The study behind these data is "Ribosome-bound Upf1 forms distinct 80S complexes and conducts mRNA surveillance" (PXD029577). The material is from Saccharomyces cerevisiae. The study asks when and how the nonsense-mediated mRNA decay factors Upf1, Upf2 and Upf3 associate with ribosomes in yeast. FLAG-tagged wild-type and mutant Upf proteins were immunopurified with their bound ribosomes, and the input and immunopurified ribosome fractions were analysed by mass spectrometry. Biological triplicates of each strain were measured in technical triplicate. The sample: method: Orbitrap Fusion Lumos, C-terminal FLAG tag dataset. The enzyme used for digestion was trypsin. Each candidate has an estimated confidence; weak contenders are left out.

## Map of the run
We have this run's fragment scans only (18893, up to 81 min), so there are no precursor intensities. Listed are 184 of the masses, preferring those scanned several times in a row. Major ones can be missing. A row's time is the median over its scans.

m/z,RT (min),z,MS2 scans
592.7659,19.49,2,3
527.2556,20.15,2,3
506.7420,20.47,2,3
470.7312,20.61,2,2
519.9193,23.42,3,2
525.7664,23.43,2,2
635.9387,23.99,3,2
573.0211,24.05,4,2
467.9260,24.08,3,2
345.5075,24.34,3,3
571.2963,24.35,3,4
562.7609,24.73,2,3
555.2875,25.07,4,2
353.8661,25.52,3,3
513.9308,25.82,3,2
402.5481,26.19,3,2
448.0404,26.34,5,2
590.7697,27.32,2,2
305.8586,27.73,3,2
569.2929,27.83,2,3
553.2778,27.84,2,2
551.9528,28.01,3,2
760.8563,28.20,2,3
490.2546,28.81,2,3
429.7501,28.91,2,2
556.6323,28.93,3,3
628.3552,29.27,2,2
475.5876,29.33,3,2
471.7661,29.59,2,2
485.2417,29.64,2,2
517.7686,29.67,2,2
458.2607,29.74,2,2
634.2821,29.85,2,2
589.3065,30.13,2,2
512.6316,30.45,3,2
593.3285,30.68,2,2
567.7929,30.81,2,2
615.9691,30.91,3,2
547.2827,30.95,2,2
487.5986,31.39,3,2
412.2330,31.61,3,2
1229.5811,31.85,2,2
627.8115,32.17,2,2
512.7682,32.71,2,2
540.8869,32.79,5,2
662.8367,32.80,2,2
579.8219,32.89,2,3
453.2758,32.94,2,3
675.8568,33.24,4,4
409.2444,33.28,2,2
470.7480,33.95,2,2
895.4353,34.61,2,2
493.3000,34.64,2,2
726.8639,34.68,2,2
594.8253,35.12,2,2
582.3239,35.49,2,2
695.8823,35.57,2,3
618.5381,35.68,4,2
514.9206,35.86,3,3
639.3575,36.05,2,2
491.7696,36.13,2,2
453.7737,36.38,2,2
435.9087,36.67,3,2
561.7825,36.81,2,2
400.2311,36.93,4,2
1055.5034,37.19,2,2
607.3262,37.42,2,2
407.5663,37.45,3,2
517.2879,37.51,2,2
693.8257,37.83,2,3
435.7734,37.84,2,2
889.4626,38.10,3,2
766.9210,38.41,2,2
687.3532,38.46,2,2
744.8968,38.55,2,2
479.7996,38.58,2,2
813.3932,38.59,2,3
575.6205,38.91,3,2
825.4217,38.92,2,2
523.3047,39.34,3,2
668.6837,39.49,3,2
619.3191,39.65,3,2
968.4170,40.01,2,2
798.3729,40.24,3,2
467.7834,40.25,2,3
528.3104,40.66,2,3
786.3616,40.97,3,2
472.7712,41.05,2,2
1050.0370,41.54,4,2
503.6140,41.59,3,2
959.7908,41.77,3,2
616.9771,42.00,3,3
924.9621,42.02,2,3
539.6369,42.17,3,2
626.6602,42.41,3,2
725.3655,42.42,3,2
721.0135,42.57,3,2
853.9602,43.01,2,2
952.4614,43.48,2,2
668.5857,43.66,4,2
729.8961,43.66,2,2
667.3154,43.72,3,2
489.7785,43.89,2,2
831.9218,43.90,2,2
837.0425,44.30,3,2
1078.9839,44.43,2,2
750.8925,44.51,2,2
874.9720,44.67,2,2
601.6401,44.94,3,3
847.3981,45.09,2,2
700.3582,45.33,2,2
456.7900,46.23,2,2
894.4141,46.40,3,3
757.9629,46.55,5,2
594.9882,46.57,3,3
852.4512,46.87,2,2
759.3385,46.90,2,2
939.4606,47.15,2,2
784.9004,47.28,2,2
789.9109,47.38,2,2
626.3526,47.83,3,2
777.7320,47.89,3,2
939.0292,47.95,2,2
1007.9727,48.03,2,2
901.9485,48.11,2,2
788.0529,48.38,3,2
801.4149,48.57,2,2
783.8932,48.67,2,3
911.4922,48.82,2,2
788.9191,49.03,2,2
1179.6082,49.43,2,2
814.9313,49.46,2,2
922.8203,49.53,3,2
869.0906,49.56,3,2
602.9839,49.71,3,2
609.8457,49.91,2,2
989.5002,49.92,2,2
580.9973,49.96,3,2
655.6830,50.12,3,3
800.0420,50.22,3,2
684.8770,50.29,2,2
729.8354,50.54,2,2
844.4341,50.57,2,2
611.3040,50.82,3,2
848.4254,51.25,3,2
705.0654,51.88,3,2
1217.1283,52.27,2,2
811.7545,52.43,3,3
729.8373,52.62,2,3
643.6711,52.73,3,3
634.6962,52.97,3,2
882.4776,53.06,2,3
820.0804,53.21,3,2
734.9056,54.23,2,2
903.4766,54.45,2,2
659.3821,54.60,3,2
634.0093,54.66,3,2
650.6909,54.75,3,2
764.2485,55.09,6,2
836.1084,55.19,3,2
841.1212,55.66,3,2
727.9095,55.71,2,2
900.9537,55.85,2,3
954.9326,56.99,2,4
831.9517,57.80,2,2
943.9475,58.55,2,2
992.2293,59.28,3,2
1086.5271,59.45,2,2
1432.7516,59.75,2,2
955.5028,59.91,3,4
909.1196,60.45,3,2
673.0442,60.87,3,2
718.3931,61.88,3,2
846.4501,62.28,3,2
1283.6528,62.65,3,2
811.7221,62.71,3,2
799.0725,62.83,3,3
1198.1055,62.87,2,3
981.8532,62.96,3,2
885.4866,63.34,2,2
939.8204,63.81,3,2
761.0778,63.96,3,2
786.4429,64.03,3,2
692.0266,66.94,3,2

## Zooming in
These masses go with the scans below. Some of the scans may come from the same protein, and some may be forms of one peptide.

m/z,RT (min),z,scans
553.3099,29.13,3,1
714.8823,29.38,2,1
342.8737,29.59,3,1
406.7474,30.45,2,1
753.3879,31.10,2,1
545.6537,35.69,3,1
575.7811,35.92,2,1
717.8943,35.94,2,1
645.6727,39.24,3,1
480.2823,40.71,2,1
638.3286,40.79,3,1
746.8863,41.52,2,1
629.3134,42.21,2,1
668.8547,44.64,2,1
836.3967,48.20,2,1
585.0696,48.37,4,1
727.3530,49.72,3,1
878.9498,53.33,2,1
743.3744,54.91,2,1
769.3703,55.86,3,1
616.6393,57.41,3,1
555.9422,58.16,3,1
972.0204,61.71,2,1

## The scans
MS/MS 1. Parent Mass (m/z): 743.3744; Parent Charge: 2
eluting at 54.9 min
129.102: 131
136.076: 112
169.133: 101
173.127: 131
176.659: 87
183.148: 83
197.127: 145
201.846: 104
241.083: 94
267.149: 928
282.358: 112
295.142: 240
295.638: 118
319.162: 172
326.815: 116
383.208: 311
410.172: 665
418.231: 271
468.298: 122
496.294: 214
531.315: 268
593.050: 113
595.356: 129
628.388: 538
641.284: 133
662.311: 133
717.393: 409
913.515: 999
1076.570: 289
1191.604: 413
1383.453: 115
Labelled peaks:
319.16,y3 +GDK
418.23,y4 +V
531.32,y5 +L
717.39,y6 +W
913.52,y8 +PV
1076.57,y9 +Y
1191.60,y10 +D
295.14,b2 +FF
410.17,b3 +D
129.10,y1-H2O
267.15,a2
169.13,internal-PV-CO
197.13,internal-PV
383.21,internal-PVW
496.29,internal-PVWL
595.36,internal-PVWLV
136.08,Imm-Y
Proposed peptide: FFDYPVWLVGDK, 99%

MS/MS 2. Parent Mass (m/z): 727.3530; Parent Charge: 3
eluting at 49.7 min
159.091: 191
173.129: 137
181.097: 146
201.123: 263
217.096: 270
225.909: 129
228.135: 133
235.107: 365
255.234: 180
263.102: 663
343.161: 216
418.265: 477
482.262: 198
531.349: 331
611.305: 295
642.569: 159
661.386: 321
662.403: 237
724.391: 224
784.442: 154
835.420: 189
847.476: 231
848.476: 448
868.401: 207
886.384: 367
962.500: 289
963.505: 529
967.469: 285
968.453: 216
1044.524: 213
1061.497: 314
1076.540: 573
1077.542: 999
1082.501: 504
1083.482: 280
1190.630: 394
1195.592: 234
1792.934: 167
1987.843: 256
Labelled peaks:
482.26,y4
611.31,y5 +E
724.39,y6 +I
967.47,y8 +DQ
1082.50,y9 +D
1195.59,y10 +L
886.38,b8
835.42,y7-NH3
Proposed peptide: QNLQEASDVLDDQIESFTK, 90%

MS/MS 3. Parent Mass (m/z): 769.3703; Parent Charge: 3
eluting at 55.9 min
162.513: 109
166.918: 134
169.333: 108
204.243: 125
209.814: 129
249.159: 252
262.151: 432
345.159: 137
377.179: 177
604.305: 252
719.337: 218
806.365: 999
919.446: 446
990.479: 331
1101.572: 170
Labelled peaks:
262.15,y2 +SR
377.18,y3 +D
604.31,y5 +NI
719.34,y6 +D
806.37,y7 +S
919.45,y8 +L
990.48,y9 +A
249.16,a2
Proposed peptide: YISNYVSVFDQALSDNIDSR, 90%

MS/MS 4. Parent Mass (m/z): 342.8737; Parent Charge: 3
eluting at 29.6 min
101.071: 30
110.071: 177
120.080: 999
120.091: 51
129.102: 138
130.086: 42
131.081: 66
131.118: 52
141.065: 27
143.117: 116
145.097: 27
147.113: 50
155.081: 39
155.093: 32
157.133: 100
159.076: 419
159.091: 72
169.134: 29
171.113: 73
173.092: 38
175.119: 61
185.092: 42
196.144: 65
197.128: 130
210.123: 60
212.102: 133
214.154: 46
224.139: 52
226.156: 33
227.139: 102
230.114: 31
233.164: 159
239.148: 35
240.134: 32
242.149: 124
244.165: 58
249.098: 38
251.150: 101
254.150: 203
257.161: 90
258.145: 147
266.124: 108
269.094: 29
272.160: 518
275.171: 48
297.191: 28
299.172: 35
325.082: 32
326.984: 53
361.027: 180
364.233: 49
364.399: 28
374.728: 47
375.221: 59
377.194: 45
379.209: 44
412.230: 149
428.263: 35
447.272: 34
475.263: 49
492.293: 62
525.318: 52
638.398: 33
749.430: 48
Labelled peaks:
147.11,y1 +K
275.17,y2 +Q
412.23,y3 +H
525.32,y4 +L
638.40,y5 +L
129.10,y1-H2O
130.09,y1-NH3
257.16,y2-H2O
258.15,y2-NH3
749.43,y6-NH3
375.22,y6-NH3++
233.16,a2
364.23,internal-LLH
379.21,internal-LHQ
492.29,internal-QLLH
101.07,Imm-Q
110.07,Imm-H
120.08,Imm-F
Proposed peptide: FIQLLHQK, 99%

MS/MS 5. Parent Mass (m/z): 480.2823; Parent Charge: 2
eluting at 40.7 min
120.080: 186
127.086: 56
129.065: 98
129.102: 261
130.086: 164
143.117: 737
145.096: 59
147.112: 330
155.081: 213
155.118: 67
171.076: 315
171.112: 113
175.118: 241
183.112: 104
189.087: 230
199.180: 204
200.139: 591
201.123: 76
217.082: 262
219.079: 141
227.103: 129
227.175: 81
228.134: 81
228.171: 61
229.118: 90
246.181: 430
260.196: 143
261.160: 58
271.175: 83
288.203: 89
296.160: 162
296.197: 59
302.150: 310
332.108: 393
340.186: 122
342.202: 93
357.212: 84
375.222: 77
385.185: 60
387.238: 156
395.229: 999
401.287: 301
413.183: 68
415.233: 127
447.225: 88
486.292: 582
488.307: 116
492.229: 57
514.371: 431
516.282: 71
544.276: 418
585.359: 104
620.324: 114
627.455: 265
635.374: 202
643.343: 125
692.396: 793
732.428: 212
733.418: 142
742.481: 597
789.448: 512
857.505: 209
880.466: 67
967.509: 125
Labelled peaks:
147.11,y1 +K
246.18,y2 +V
375.22,y3 +E
488.31,y4 +I
635.37,y5 +F
692.40,y6 +G
789.45,y7 +P
395.23,y7++
171.11,b2 +GL
129.10,y1-H2O
130.09,y1-NH3
228.17,y2-H2O
357.21,y3-H2O
143.12,a2
302.15,internal-PGF
415.23,internal-LPGF
447.23,internal-GFIE
544.28,internal-PGFIE
643.34,internal-PGFIEV
120.08,Imm-F
Proposed peptide: GLPGFIEVK, 99%
Probably mixed in: LLDMSFIKDTEK, 3+, precursor 480.59. Ions: b2 227.18, b3 342.20, y4 492.23, y5 620.32, y8 967.51

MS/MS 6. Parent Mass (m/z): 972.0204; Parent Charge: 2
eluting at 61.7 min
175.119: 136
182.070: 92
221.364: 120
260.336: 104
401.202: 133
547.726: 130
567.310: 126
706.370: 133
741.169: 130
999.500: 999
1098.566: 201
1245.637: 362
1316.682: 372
Labelled peaks:
175.12,y1 +R
999.50,y8
1098.57,y9 +V
1245.64,y10 +F
1316.68,y11 +A
401.20,internal-TIAD
Proposed peptide: LTIADLAFVPWNNVVDR, 90%

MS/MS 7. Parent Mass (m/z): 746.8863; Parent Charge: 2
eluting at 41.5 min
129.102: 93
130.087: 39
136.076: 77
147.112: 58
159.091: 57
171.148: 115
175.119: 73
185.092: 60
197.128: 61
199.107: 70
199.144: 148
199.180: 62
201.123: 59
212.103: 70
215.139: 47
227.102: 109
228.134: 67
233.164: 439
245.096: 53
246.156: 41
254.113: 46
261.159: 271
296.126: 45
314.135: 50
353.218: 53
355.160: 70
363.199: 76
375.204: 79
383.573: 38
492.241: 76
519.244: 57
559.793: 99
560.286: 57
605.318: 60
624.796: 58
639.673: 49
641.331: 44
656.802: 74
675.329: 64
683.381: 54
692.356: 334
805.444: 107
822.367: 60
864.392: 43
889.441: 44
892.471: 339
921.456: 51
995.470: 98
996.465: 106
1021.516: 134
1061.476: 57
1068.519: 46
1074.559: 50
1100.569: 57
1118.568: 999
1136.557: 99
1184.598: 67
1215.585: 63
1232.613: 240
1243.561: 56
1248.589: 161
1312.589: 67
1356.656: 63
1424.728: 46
Labelled peaks:
175.12,y1 +R
363.20,y3 +TS
492.24,y4 +E
692.36,y6 +SL
805.44,y7 +L
892.47,y8 +S
1021.52,y9 +E
1118.57,y10 +P
559.79,y10++
1232.61,y11 +N
261.16,b2 +FL
375.20,b3 +N
675.33,y6-NH3
1215.59,y11-NH3
233.16,a2
199.11,internal-PE-CO
201.12,internal-SL
212.10,internal-NP
227.10,internal-PE
228.13,internal-LN
296.13,internal-PES-H2O
314.14,internal-PES
Proposed peptide: FLNPESLSLETSR, 99%

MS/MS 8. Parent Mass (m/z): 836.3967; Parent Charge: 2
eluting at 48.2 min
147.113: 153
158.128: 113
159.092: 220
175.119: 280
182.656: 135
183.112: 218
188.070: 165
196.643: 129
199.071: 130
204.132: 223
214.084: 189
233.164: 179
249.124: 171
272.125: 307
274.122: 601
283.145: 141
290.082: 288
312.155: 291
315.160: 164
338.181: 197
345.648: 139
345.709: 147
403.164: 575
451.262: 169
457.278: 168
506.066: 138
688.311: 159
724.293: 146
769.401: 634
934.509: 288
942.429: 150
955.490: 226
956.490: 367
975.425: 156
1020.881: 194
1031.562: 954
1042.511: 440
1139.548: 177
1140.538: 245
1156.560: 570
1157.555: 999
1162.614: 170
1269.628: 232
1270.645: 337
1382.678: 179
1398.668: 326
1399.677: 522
Labelled peaks:
175.12,y1 +R
338.18,y2 +Y
451.26,y3 +I
769.40,y6 +GFN
955.49,y7 +W
1042.51,y8 +S
1156.56,y9 +N
1269.63,y10 +I
1398.67,y11 +E
274.12,b2 +LC(+57.02)
403.16,b3 +E
942.43,b8-H2O
159.09,Imm-W
1399.68,y11 isotope
Proposed peptide: LC(+57.02)EINSWGFNIYR, 99%

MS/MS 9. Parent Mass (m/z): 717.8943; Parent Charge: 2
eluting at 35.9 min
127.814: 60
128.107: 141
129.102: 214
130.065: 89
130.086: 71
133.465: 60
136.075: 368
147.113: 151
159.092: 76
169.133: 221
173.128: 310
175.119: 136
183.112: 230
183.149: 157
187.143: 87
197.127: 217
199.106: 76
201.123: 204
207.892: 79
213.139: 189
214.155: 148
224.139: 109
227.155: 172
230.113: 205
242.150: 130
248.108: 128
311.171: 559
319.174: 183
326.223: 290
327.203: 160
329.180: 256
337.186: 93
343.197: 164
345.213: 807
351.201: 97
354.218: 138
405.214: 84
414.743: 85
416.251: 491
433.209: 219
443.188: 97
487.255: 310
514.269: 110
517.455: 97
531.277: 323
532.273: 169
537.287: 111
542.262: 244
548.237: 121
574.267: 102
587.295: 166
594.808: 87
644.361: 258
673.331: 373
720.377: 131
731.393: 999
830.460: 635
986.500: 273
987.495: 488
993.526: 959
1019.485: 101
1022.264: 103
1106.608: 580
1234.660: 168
Labelled peaks:
147.11,y1 +K
345.21,y3 +PT
416.25,y4 +A
531.28,y5 +D
644.36,y6 +I
731.39,y7 +S
830.46,y8 +V
993.53,y9 +Y
1106.61,y10 +L
1234.66,y11 +Q
201.12,b2 +VT
329.18,b3 +Q
129.10,y1-H2O
130.09,y1-NH3
327.20,y3-H2O
183.11,b2-H2O
311.17,b3-H2O
173.13,a2
199.11,internal-PT
214.16,internal-QL-CO
230.11,internal-TQ
242.15,internal-QL
343.20,internal-TQL
405.21,internal-QLY
136.08,Imm-Y
Proposed peptide: VTQLYVSIDAPTK, 99%

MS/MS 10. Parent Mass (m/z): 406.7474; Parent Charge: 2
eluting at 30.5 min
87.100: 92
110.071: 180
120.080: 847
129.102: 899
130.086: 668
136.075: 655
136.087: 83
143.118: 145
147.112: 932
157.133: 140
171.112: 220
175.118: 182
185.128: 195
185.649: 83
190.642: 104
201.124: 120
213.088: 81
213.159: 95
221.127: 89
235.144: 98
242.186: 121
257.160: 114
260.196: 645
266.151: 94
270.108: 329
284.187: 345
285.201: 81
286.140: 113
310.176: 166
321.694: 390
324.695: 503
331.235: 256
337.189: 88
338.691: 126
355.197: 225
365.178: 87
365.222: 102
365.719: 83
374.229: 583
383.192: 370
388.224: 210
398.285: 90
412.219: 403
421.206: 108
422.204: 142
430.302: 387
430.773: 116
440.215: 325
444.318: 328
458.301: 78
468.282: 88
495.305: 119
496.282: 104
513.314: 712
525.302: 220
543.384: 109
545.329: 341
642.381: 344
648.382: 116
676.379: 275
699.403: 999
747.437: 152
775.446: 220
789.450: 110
Labelled peaks:
147.11,y1 +K
260.20,y2 +I
430.30,y4 +GL
545.33,y5 +D
642.38,y6 +P
321.69,y6++
699.40,y7 +G
171.11,b2 +IG
383.19,b4 +PD
440.22,b5 +G
129.10,y1-H2O
130.09,y1-NH3
242.19,y2-H2O
365.18,b4-H2O
422.20,b5-H2O
143.12,a2
355.20,a4
412.22,a5
270.11,internal-GPD
286.14,internal-DGL
Proposed peptide: IGPDGLIK, 99%

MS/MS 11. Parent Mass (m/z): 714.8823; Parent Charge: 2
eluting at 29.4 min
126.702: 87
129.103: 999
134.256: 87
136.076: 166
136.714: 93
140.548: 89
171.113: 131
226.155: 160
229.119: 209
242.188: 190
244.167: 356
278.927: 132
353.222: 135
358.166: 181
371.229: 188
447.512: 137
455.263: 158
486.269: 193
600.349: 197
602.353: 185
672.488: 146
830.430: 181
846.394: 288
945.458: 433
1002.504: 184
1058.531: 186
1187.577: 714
Labelled peaks:
244.17,y2 +PK
830.43,y7
945.46,y8 +D
1058.53,y9 +L
1187.58,y10 +E
242.19,b2 +LK
371.23,b3 +E
129.10,y1-H2O
226.16,y2-H2O
353.22,b3-H2O
Proposed peptide: LKELDELTNEPK, 90%

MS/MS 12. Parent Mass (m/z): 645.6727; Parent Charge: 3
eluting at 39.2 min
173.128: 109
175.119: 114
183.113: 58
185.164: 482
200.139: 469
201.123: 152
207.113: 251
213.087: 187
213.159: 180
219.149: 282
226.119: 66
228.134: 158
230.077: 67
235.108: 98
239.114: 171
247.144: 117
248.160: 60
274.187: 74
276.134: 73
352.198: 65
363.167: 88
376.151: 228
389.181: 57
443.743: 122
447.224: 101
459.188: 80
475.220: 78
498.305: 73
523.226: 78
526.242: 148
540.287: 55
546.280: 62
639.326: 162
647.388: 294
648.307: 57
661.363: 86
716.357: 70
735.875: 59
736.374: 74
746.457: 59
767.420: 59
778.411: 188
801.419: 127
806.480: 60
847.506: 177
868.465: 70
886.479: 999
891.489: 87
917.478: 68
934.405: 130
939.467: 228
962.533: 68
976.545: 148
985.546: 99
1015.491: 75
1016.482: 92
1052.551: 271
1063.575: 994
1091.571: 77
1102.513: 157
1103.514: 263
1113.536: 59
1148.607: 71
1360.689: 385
Labelled peaks:
248.16,y2 +TK
498.31,y4 +HI
661.36,y5 +Y
886.48,y7 +PQ
443.74,y7++
985.55,y8 +V
1148.61,y9 +Y
1360.69,y11 +PD
213.16,b2 +LV
868.47,y7-H2O
735.88,y12-H2O++
185.16,a2
352.20,internal-HIT
363.17,internal-SFQ
376.15,internal-PDY
389.18,internal-PQY
475.22,internal-PDYV
526.24,internal-PQYH
639.33,internal-PQYHI
736.37,y12-H2O++ isotope
Proposed peptide: LVSFQPDYVPQYHITK, 99%

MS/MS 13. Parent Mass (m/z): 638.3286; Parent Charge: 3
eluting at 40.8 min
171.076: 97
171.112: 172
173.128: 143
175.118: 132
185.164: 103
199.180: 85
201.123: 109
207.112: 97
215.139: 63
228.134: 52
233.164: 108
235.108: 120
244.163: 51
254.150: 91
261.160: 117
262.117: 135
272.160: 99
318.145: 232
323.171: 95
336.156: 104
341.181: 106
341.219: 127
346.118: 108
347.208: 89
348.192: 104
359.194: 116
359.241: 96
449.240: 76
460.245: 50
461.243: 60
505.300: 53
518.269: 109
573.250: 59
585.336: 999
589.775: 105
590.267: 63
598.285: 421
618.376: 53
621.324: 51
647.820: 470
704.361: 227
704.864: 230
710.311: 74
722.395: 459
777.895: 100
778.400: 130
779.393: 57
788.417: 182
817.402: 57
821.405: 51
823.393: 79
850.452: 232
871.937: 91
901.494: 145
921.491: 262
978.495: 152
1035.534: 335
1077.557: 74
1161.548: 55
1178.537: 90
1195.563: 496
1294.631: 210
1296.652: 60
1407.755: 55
Labelled peaks:
175.12,y1 +R
359.24,y3 +AL
585.34,y5 +PE
722.40,y6 +H
850.45,y7 +Q
921.49,y8 +A
461.24,y8++
1035.53,y9 +N
518.27,y9++
1195.56,y10 +C(+57.02)
598.29,y10++
1294.63,y11 +V
647.82,y11++
704.36,y12++ +L
777.90,y13++ +F
821.41,y14++ +S
871.94,y15++ +T
171.11,b2 +GI
272.16,b3 +T
359.19,b4 +S
1178.54,y10-NH3
589.78,y10-NH3++
254.15,b3-H2O
341.18,b4-H2O
244.16,a3
207.11,internal-SF-CO
215.14,internal-IT
233.16,internal-FL-CO
235.11,internal-SF
261.16,internal-FL
318.15,internal-TSF-H2O
336.16,internal-TSF
346.12,internal-C(+57.02)NA
348.19,internal-SFL
449.24,internal-ITSF
704.86,y12++ isotope
778.40,y13++ isotope
Proposed peptide: GITSFLVC(+57.02)NAQHPEALR, 99%

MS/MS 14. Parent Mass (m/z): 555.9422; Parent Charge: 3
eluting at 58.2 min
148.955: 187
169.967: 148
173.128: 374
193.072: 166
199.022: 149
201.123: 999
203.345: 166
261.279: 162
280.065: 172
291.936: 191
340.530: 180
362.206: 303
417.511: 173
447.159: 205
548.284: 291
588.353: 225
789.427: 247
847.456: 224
Labelled peaks:
362.21,y3 +SQK
548.28,y4 +W
789.43,y6 +LQ
201.12,a2
Proposed peptide: DLSDFDALLQWSQK, 60%

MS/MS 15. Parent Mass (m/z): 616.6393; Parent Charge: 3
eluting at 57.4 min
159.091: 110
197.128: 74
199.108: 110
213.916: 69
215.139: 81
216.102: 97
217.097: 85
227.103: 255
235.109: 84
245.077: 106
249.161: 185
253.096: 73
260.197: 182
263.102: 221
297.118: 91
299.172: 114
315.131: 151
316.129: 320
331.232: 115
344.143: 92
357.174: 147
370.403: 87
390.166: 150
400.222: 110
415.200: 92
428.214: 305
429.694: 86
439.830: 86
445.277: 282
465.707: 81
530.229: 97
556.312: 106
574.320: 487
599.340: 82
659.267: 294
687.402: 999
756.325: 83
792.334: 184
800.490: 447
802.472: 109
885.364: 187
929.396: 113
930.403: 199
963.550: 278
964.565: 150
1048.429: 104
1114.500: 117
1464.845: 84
Labelled peaks:
260.20,y2 +LK
331.23,y3 +A
445.28,y4 +N
574.32,y5 +E
687.40,y6 +L
800.49,y7 +I
963.55,y8 +Y
316.13,b2 +WE
415.20,b3 +V
530.23,b4 +D
659.27,b5 +E
756.33,b6 +P
885.36,b7 +E
1048.43,b8 +Y
556.31,y5-H2O
199.11,internal-EP-CO
227.10,internal-EP
245.08,internal-DE
297.12,internal-ENA-H2O
299.17,internal-NAL
315.13,internal-ENA
344.14,internal-EVD
357.17,internal-LEN
390.17,internal-PEY
428.21,internal-LENA
159.09,Imm-W
Proposed peptide: WEVDEPEYILENALK, 99%

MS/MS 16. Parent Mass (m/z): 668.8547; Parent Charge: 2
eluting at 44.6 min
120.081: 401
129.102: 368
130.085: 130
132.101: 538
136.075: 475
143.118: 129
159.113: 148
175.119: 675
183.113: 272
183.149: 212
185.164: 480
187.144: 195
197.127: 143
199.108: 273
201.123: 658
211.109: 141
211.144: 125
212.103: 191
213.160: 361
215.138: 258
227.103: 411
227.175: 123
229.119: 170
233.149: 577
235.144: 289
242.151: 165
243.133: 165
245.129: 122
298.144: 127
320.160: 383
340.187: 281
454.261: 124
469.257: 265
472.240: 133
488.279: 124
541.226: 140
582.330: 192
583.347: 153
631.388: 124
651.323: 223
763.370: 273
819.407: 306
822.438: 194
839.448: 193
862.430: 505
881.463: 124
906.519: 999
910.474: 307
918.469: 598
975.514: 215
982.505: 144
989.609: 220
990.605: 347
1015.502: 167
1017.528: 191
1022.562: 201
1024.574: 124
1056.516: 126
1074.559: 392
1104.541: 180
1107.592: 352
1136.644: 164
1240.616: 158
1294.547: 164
Labelled peaks:
175.12,y1 +R
488.28,y4 +LAE
819.41,y7 +EMA
918.47,y8 +V
1017.53,y9 +V
1074.56,y10 +G
320.16,b3 +VYG
245.13,b2-H2O
235.14,a2
136.08,Imm-Y
Proposed peptide: VYGVVEMALAER, 90%

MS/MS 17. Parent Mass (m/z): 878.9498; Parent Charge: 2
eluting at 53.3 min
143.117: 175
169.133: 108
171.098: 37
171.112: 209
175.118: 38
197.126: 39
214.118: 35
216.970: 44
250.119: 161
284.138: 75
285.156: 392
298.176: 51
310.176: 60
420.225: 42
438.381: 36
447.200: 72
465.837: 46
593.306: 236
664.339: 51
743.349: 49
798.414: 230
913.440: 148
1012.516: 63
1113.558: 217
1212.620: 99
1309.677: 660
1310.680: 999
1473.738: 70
Labelled peaks:
175.12,y1 +R
798.41,y6
913.44,y7 +D
1012.52,y8 +V
1113.56,y9 +T
1212.62,y10 +V
1309.68,y11 +P
171.11,b2 +AV
285.16,b3 +N
143.12,a2
169.13,internal-PV-CO
197.13,internal-PV
214.12,internal-VN
298.18,internal-PVT
1310.68,y11 isotope
Proposed peptide: AVNYPVTVDFTEVFR, 99%

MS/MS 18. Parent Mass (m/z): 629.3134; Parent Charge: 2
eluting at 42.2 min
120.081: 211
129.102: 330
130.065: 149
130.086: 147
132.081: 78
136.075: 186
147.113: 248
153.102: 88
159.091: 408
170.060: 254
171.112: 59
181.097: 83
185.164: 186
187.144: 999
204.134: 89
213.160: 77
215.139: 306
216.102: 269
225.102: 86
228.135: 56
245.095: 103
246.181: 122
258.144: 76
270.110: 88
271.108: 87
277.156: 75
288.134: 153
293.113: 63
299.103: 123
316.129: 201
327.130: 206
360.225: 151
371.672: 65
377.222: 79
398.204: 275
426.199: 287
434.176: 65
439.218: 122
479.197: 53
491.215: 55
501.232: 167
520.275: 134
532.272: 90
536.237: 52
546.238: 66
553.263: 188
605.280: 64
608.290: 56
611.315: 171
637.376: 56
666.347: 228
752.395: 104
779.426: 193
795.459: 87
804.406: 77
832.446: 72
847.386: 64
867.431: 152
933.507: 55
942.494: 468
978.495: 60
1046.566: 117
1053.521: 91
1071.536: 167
Labelled peaks:
147.11,y1 +K
439.22,y3 +YE
553.26,y4 +N
666.35,y5 +L
779.43,y6 +L
942.49,y7 +Y
1071.54,y8 +E
316.13,b2 +WE
479.20,b3 +Y
129.10,y1-H2O
130.09,y1-NH3
258.14,y2-H2O
536.24,y4-NH3
1053.52,y8-H2O
288.13,a2
136.08,Imm-Y
159.09,Imm-W
Proposed peptide: WEYLLNYEK, 99%

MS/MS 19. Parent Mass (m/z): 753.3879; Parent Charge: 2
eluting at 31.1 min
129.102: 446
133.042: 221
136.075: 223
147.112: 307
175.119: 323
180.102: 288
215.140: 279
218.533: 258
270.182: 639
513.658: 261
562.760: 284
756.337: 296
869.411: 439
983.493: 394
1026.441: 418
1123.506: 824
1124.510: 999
Labelled peaks:
147.11,y1 +K
1026.44,y10
1123.51,y11 +P
270.18,b3 +VGI
129.10,a2
1124.51,y11 isotope
Proposed peptide: VGILPSSSTDDVTSK, 90%

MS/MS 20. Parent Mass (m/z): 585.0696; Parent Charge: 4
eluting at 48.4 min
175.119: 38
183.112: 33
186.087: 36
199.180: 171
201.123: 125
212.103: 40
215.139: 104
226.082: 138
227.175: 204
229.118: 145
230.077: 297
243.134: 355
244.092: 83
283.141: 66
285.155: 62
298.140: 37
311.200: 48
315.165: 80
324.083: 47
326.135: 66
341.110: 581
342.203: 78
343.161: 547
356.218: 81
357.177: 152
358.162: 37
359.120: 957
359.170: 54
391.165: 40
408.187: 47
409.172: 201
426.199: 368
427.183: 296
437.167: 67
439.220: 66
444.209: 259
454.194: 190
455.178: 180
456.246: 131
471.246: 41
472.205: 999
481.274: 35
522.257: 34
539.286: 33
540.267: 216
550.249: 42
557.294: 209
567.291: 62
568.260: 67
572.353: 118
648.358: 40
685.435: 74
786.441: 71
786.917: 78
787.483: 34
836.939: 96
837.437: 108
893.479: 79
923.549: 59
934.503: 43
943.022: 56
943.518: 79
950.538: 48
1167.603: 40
Labelled peaks:
175.12,y1 +R
572.35,y5
685.44,y6 +L
923.55,y8 +HT
1167.60,y10 +ED
648.36,y11++ +K
836.94,y14++ +TFE
893.48,y15++ +I
943.02,y16++ +V
283.14,b3 +APN
934.50,y16-NH3++
837.44,y14++ isotope
943.52,y16++ isotope
Proposed peptide: APNAVVITFEKEDHTLGNLIR, 90%

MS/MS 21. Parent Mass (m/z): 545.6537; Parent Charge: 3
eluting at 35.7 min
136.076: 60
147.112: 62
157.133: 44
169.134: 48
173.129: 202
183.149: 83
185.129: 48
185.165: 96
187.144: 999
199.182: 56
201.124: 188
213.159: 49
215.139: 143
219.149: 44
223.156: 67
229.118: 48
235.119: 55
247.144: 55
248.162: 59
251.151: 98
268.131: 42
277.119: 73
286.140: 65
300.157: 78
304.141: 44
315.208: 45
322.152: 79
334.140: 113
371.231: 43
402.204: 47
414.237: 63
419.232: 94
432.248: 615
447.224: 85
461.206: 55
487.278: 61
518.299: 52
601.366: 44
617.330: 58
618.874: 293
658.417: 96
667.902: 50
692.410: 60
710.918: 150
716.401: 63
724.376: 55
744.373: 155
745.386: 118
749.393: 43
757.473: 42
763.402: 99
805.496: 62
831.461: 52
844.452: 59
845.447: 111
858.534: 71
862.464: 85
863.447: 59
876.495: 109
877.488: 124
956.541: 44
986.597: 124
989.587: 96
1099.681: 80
Labelled peaks:
147.11,y1 +K
248.16,y2 +T
432.25,y4 +PS
658.42,y6 +LI
757.47,y7 +V
858.53,y8 +T
986.60,y9 +Q
1099.68,y10 +I
618.87,y11++ +H
710.92,y13++ +SP
215.14,b2 +TI
414.24,y4-H2O
187.14,a2
173.13,internal-IS-CO
185.17,internal-VL-CO
201.12,internal-IS
213.16,internal-VL
223.16,internal-HI-CO
235.12,internal-PH
251.15,internal-HI
268.13,internal-PST-H2O
286.14,internal-PST
304.14,internal-SPH-H2O
322.15,internal-SPH
Proposed peptide: TISPHIQTVLIPSTK, 99%

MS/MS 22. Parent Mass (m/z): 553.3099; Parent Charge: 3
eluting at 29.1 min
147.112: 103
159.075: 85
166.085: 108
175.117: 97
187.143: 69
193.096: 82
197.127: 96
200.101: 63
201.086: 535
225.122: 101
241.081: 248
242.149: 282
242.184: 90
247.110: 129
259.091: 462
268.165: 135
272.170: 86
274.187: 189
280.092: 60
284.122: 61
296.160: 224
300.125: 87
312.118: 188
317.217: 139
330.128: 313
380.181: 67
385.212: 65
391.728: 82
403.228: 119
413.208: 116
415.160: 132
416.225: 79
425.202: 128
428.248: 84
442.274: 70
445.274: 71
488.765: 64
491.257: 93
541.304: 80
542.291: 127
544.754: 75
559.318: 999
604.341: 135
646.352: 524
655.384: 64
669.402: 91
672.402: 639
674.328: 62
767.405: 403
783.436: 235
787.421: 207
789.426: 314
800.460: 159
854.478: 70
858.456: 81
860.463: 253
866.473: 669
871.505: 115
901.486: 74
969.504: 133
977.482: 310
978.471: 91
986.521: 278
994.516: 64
Labelled peaks:
147.11,y1 +K
317.22,y3 +GL
445.27,y4 +Q
800.46,y7 +QIN
871.51,y8 +A
242.18,b2 +LK
559.32,b5 +SET
672.40,b6 +I
787.42,b7 +D
858.46,b8 +A
986.52,b9 +Q
428.25,y4-NH3
655.38,y6-NH3
783.44,y7-NH3
854.48,y8-NH3
541.30,b5-H2O
542.29,b5-NH3
385.21,b7-H2O++
969.50,b9-NH3
Proposed peptide: LKSETIDAQINQGLK, 99%

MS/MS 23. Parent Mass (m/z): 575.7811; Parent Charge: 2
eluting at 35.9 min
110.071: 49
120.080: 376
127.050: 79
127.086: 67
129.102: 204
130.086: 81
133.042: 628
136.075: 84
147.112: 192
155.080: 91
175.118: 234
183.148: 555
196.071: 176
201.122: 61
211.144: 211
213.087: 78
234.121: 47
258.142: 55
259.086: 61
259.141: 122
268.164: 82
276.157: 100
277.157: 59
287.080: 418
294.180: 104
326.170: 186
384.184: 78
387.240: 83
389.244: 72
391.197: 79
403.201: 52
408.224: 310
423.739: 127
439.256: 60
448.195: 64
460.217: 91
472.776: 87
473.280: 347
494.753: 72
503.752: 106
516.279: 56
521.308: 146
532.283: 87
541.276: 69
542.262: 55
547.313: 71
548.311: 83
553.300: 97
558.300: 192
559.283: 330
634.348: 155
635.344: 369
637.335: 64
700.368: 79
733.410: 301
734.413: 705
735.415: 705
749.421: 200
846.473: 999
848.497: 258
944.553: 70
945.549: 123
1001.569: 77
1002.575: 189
Labelled peaks:
147.11,y1 +K
294.18,y2 +F
408.22,y3 +N
521.31,y4 +I
749.42,y6 +DL
846.47,y7 +P
423.74,y7++
503.75,y8++ +C(+57.02)
129.10,y1-H2O
130.09,y1-NH3
277.16,y2-NH3
391.20,y3-NH3
494.75,y8-H2O++
127.05,b2-H2O
287.08,b3-H2O
326.17,internal-PDL
439.26,internal-PDLI
553.30,internal-PDLIN
700.37,internal-PDLINF
120.08,Imm-F
133.04,Imm-C(cam)
Proposed peptide: GSC(+57.02)PDLINFK, 99%

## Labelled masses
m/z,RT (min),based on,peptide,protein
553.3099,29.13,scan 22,LKSETIDAQINQGLK,YOL098C
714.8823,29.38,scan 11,LKELDELTNEPK,TYW1
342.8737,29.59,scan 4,FIQLLHQK,TYW1
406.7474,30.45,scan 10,IGPDGLIK,TYW1
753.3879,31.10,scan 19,VGILPSSSTDDVTSK,SLY41
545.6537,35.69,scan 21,TISPHIQTVLIPSTK,POL12
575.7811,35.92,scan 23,GSC(+57.02)PDLINFK,YOL098C
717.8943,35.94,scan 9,VTQLYVSIDAPTK,TYW1
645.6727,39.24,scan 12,LVSFQPDYVPQYHITK,YOL098C
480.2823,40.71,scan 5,GLPGFIEVK,TYW1
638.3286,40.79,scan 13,GITSFLVC(+57.02)NAQHPEALR,TYW1
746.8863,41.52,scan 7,FLNPESLSLETSR,POL12
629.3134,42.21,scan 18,WEYLLNYEK,YOL098C
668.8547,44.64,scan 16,VYGVVEMALAER,URE2
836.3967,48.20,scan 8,LC(+57.02)EINSWGFNIYR,YOL098C
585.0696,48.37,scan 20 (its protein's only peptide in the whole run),APNAVVITFEKEDHTLGNLIR,RPB11 (rests on one peptide)
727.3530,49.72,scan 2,QNLQEASDVLDDQIESFTK,POL12
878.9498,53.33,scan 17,AVNYPVTVDFTEVFR,TYW1
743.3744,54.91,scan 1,FFDYPVWLVGDK,URE2
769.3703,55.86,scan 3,YISNYVSVFDQALSDNIDSR,GPB1
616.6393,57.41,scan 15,WEVDEPEYILENALK,TYW1
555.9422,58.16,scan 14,DLSDFDALLQWSQK (uncertain),"YOL098C, if the peptide is right"
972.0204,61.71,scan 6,LTIADLAFVPWNNVVDR,URE2

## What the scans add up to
- Scans 1, 6 and 16: 3 peptides of Transcriptional regulator URE2 (URE2, P23202). These scans cover residues 255-266 and 294-322 of its 354 residues.
- Scans 2, 7 and 21: 3 peptides of DNA polymerase alpha subunit B (POL12, P38121). These scans cover residues 252-270, 310-322 and 475-489 of its 705 residues.
- Scans 4, 5, 9, 10, 11, 13, 15 and 17: 8 peptides of S-adenosyl-L-methionine-dependent tRNA 4-demethylwyosine synthase (TYW1, Q08960). These scans cover residues 136-150, 183-190, 227-238, 500-514, 560-584, 589-601 and 660-668 of its 810 residues.
- Scans 8, 12, 18, 22 and 23: 5 peptides of Uncharacterized protein YOL098C (YOL098C, Q12496). These scans cover residues 6-21, 383-391, 621-645 and 879-891 of its 1037 residues. Scan 14 may belong here too.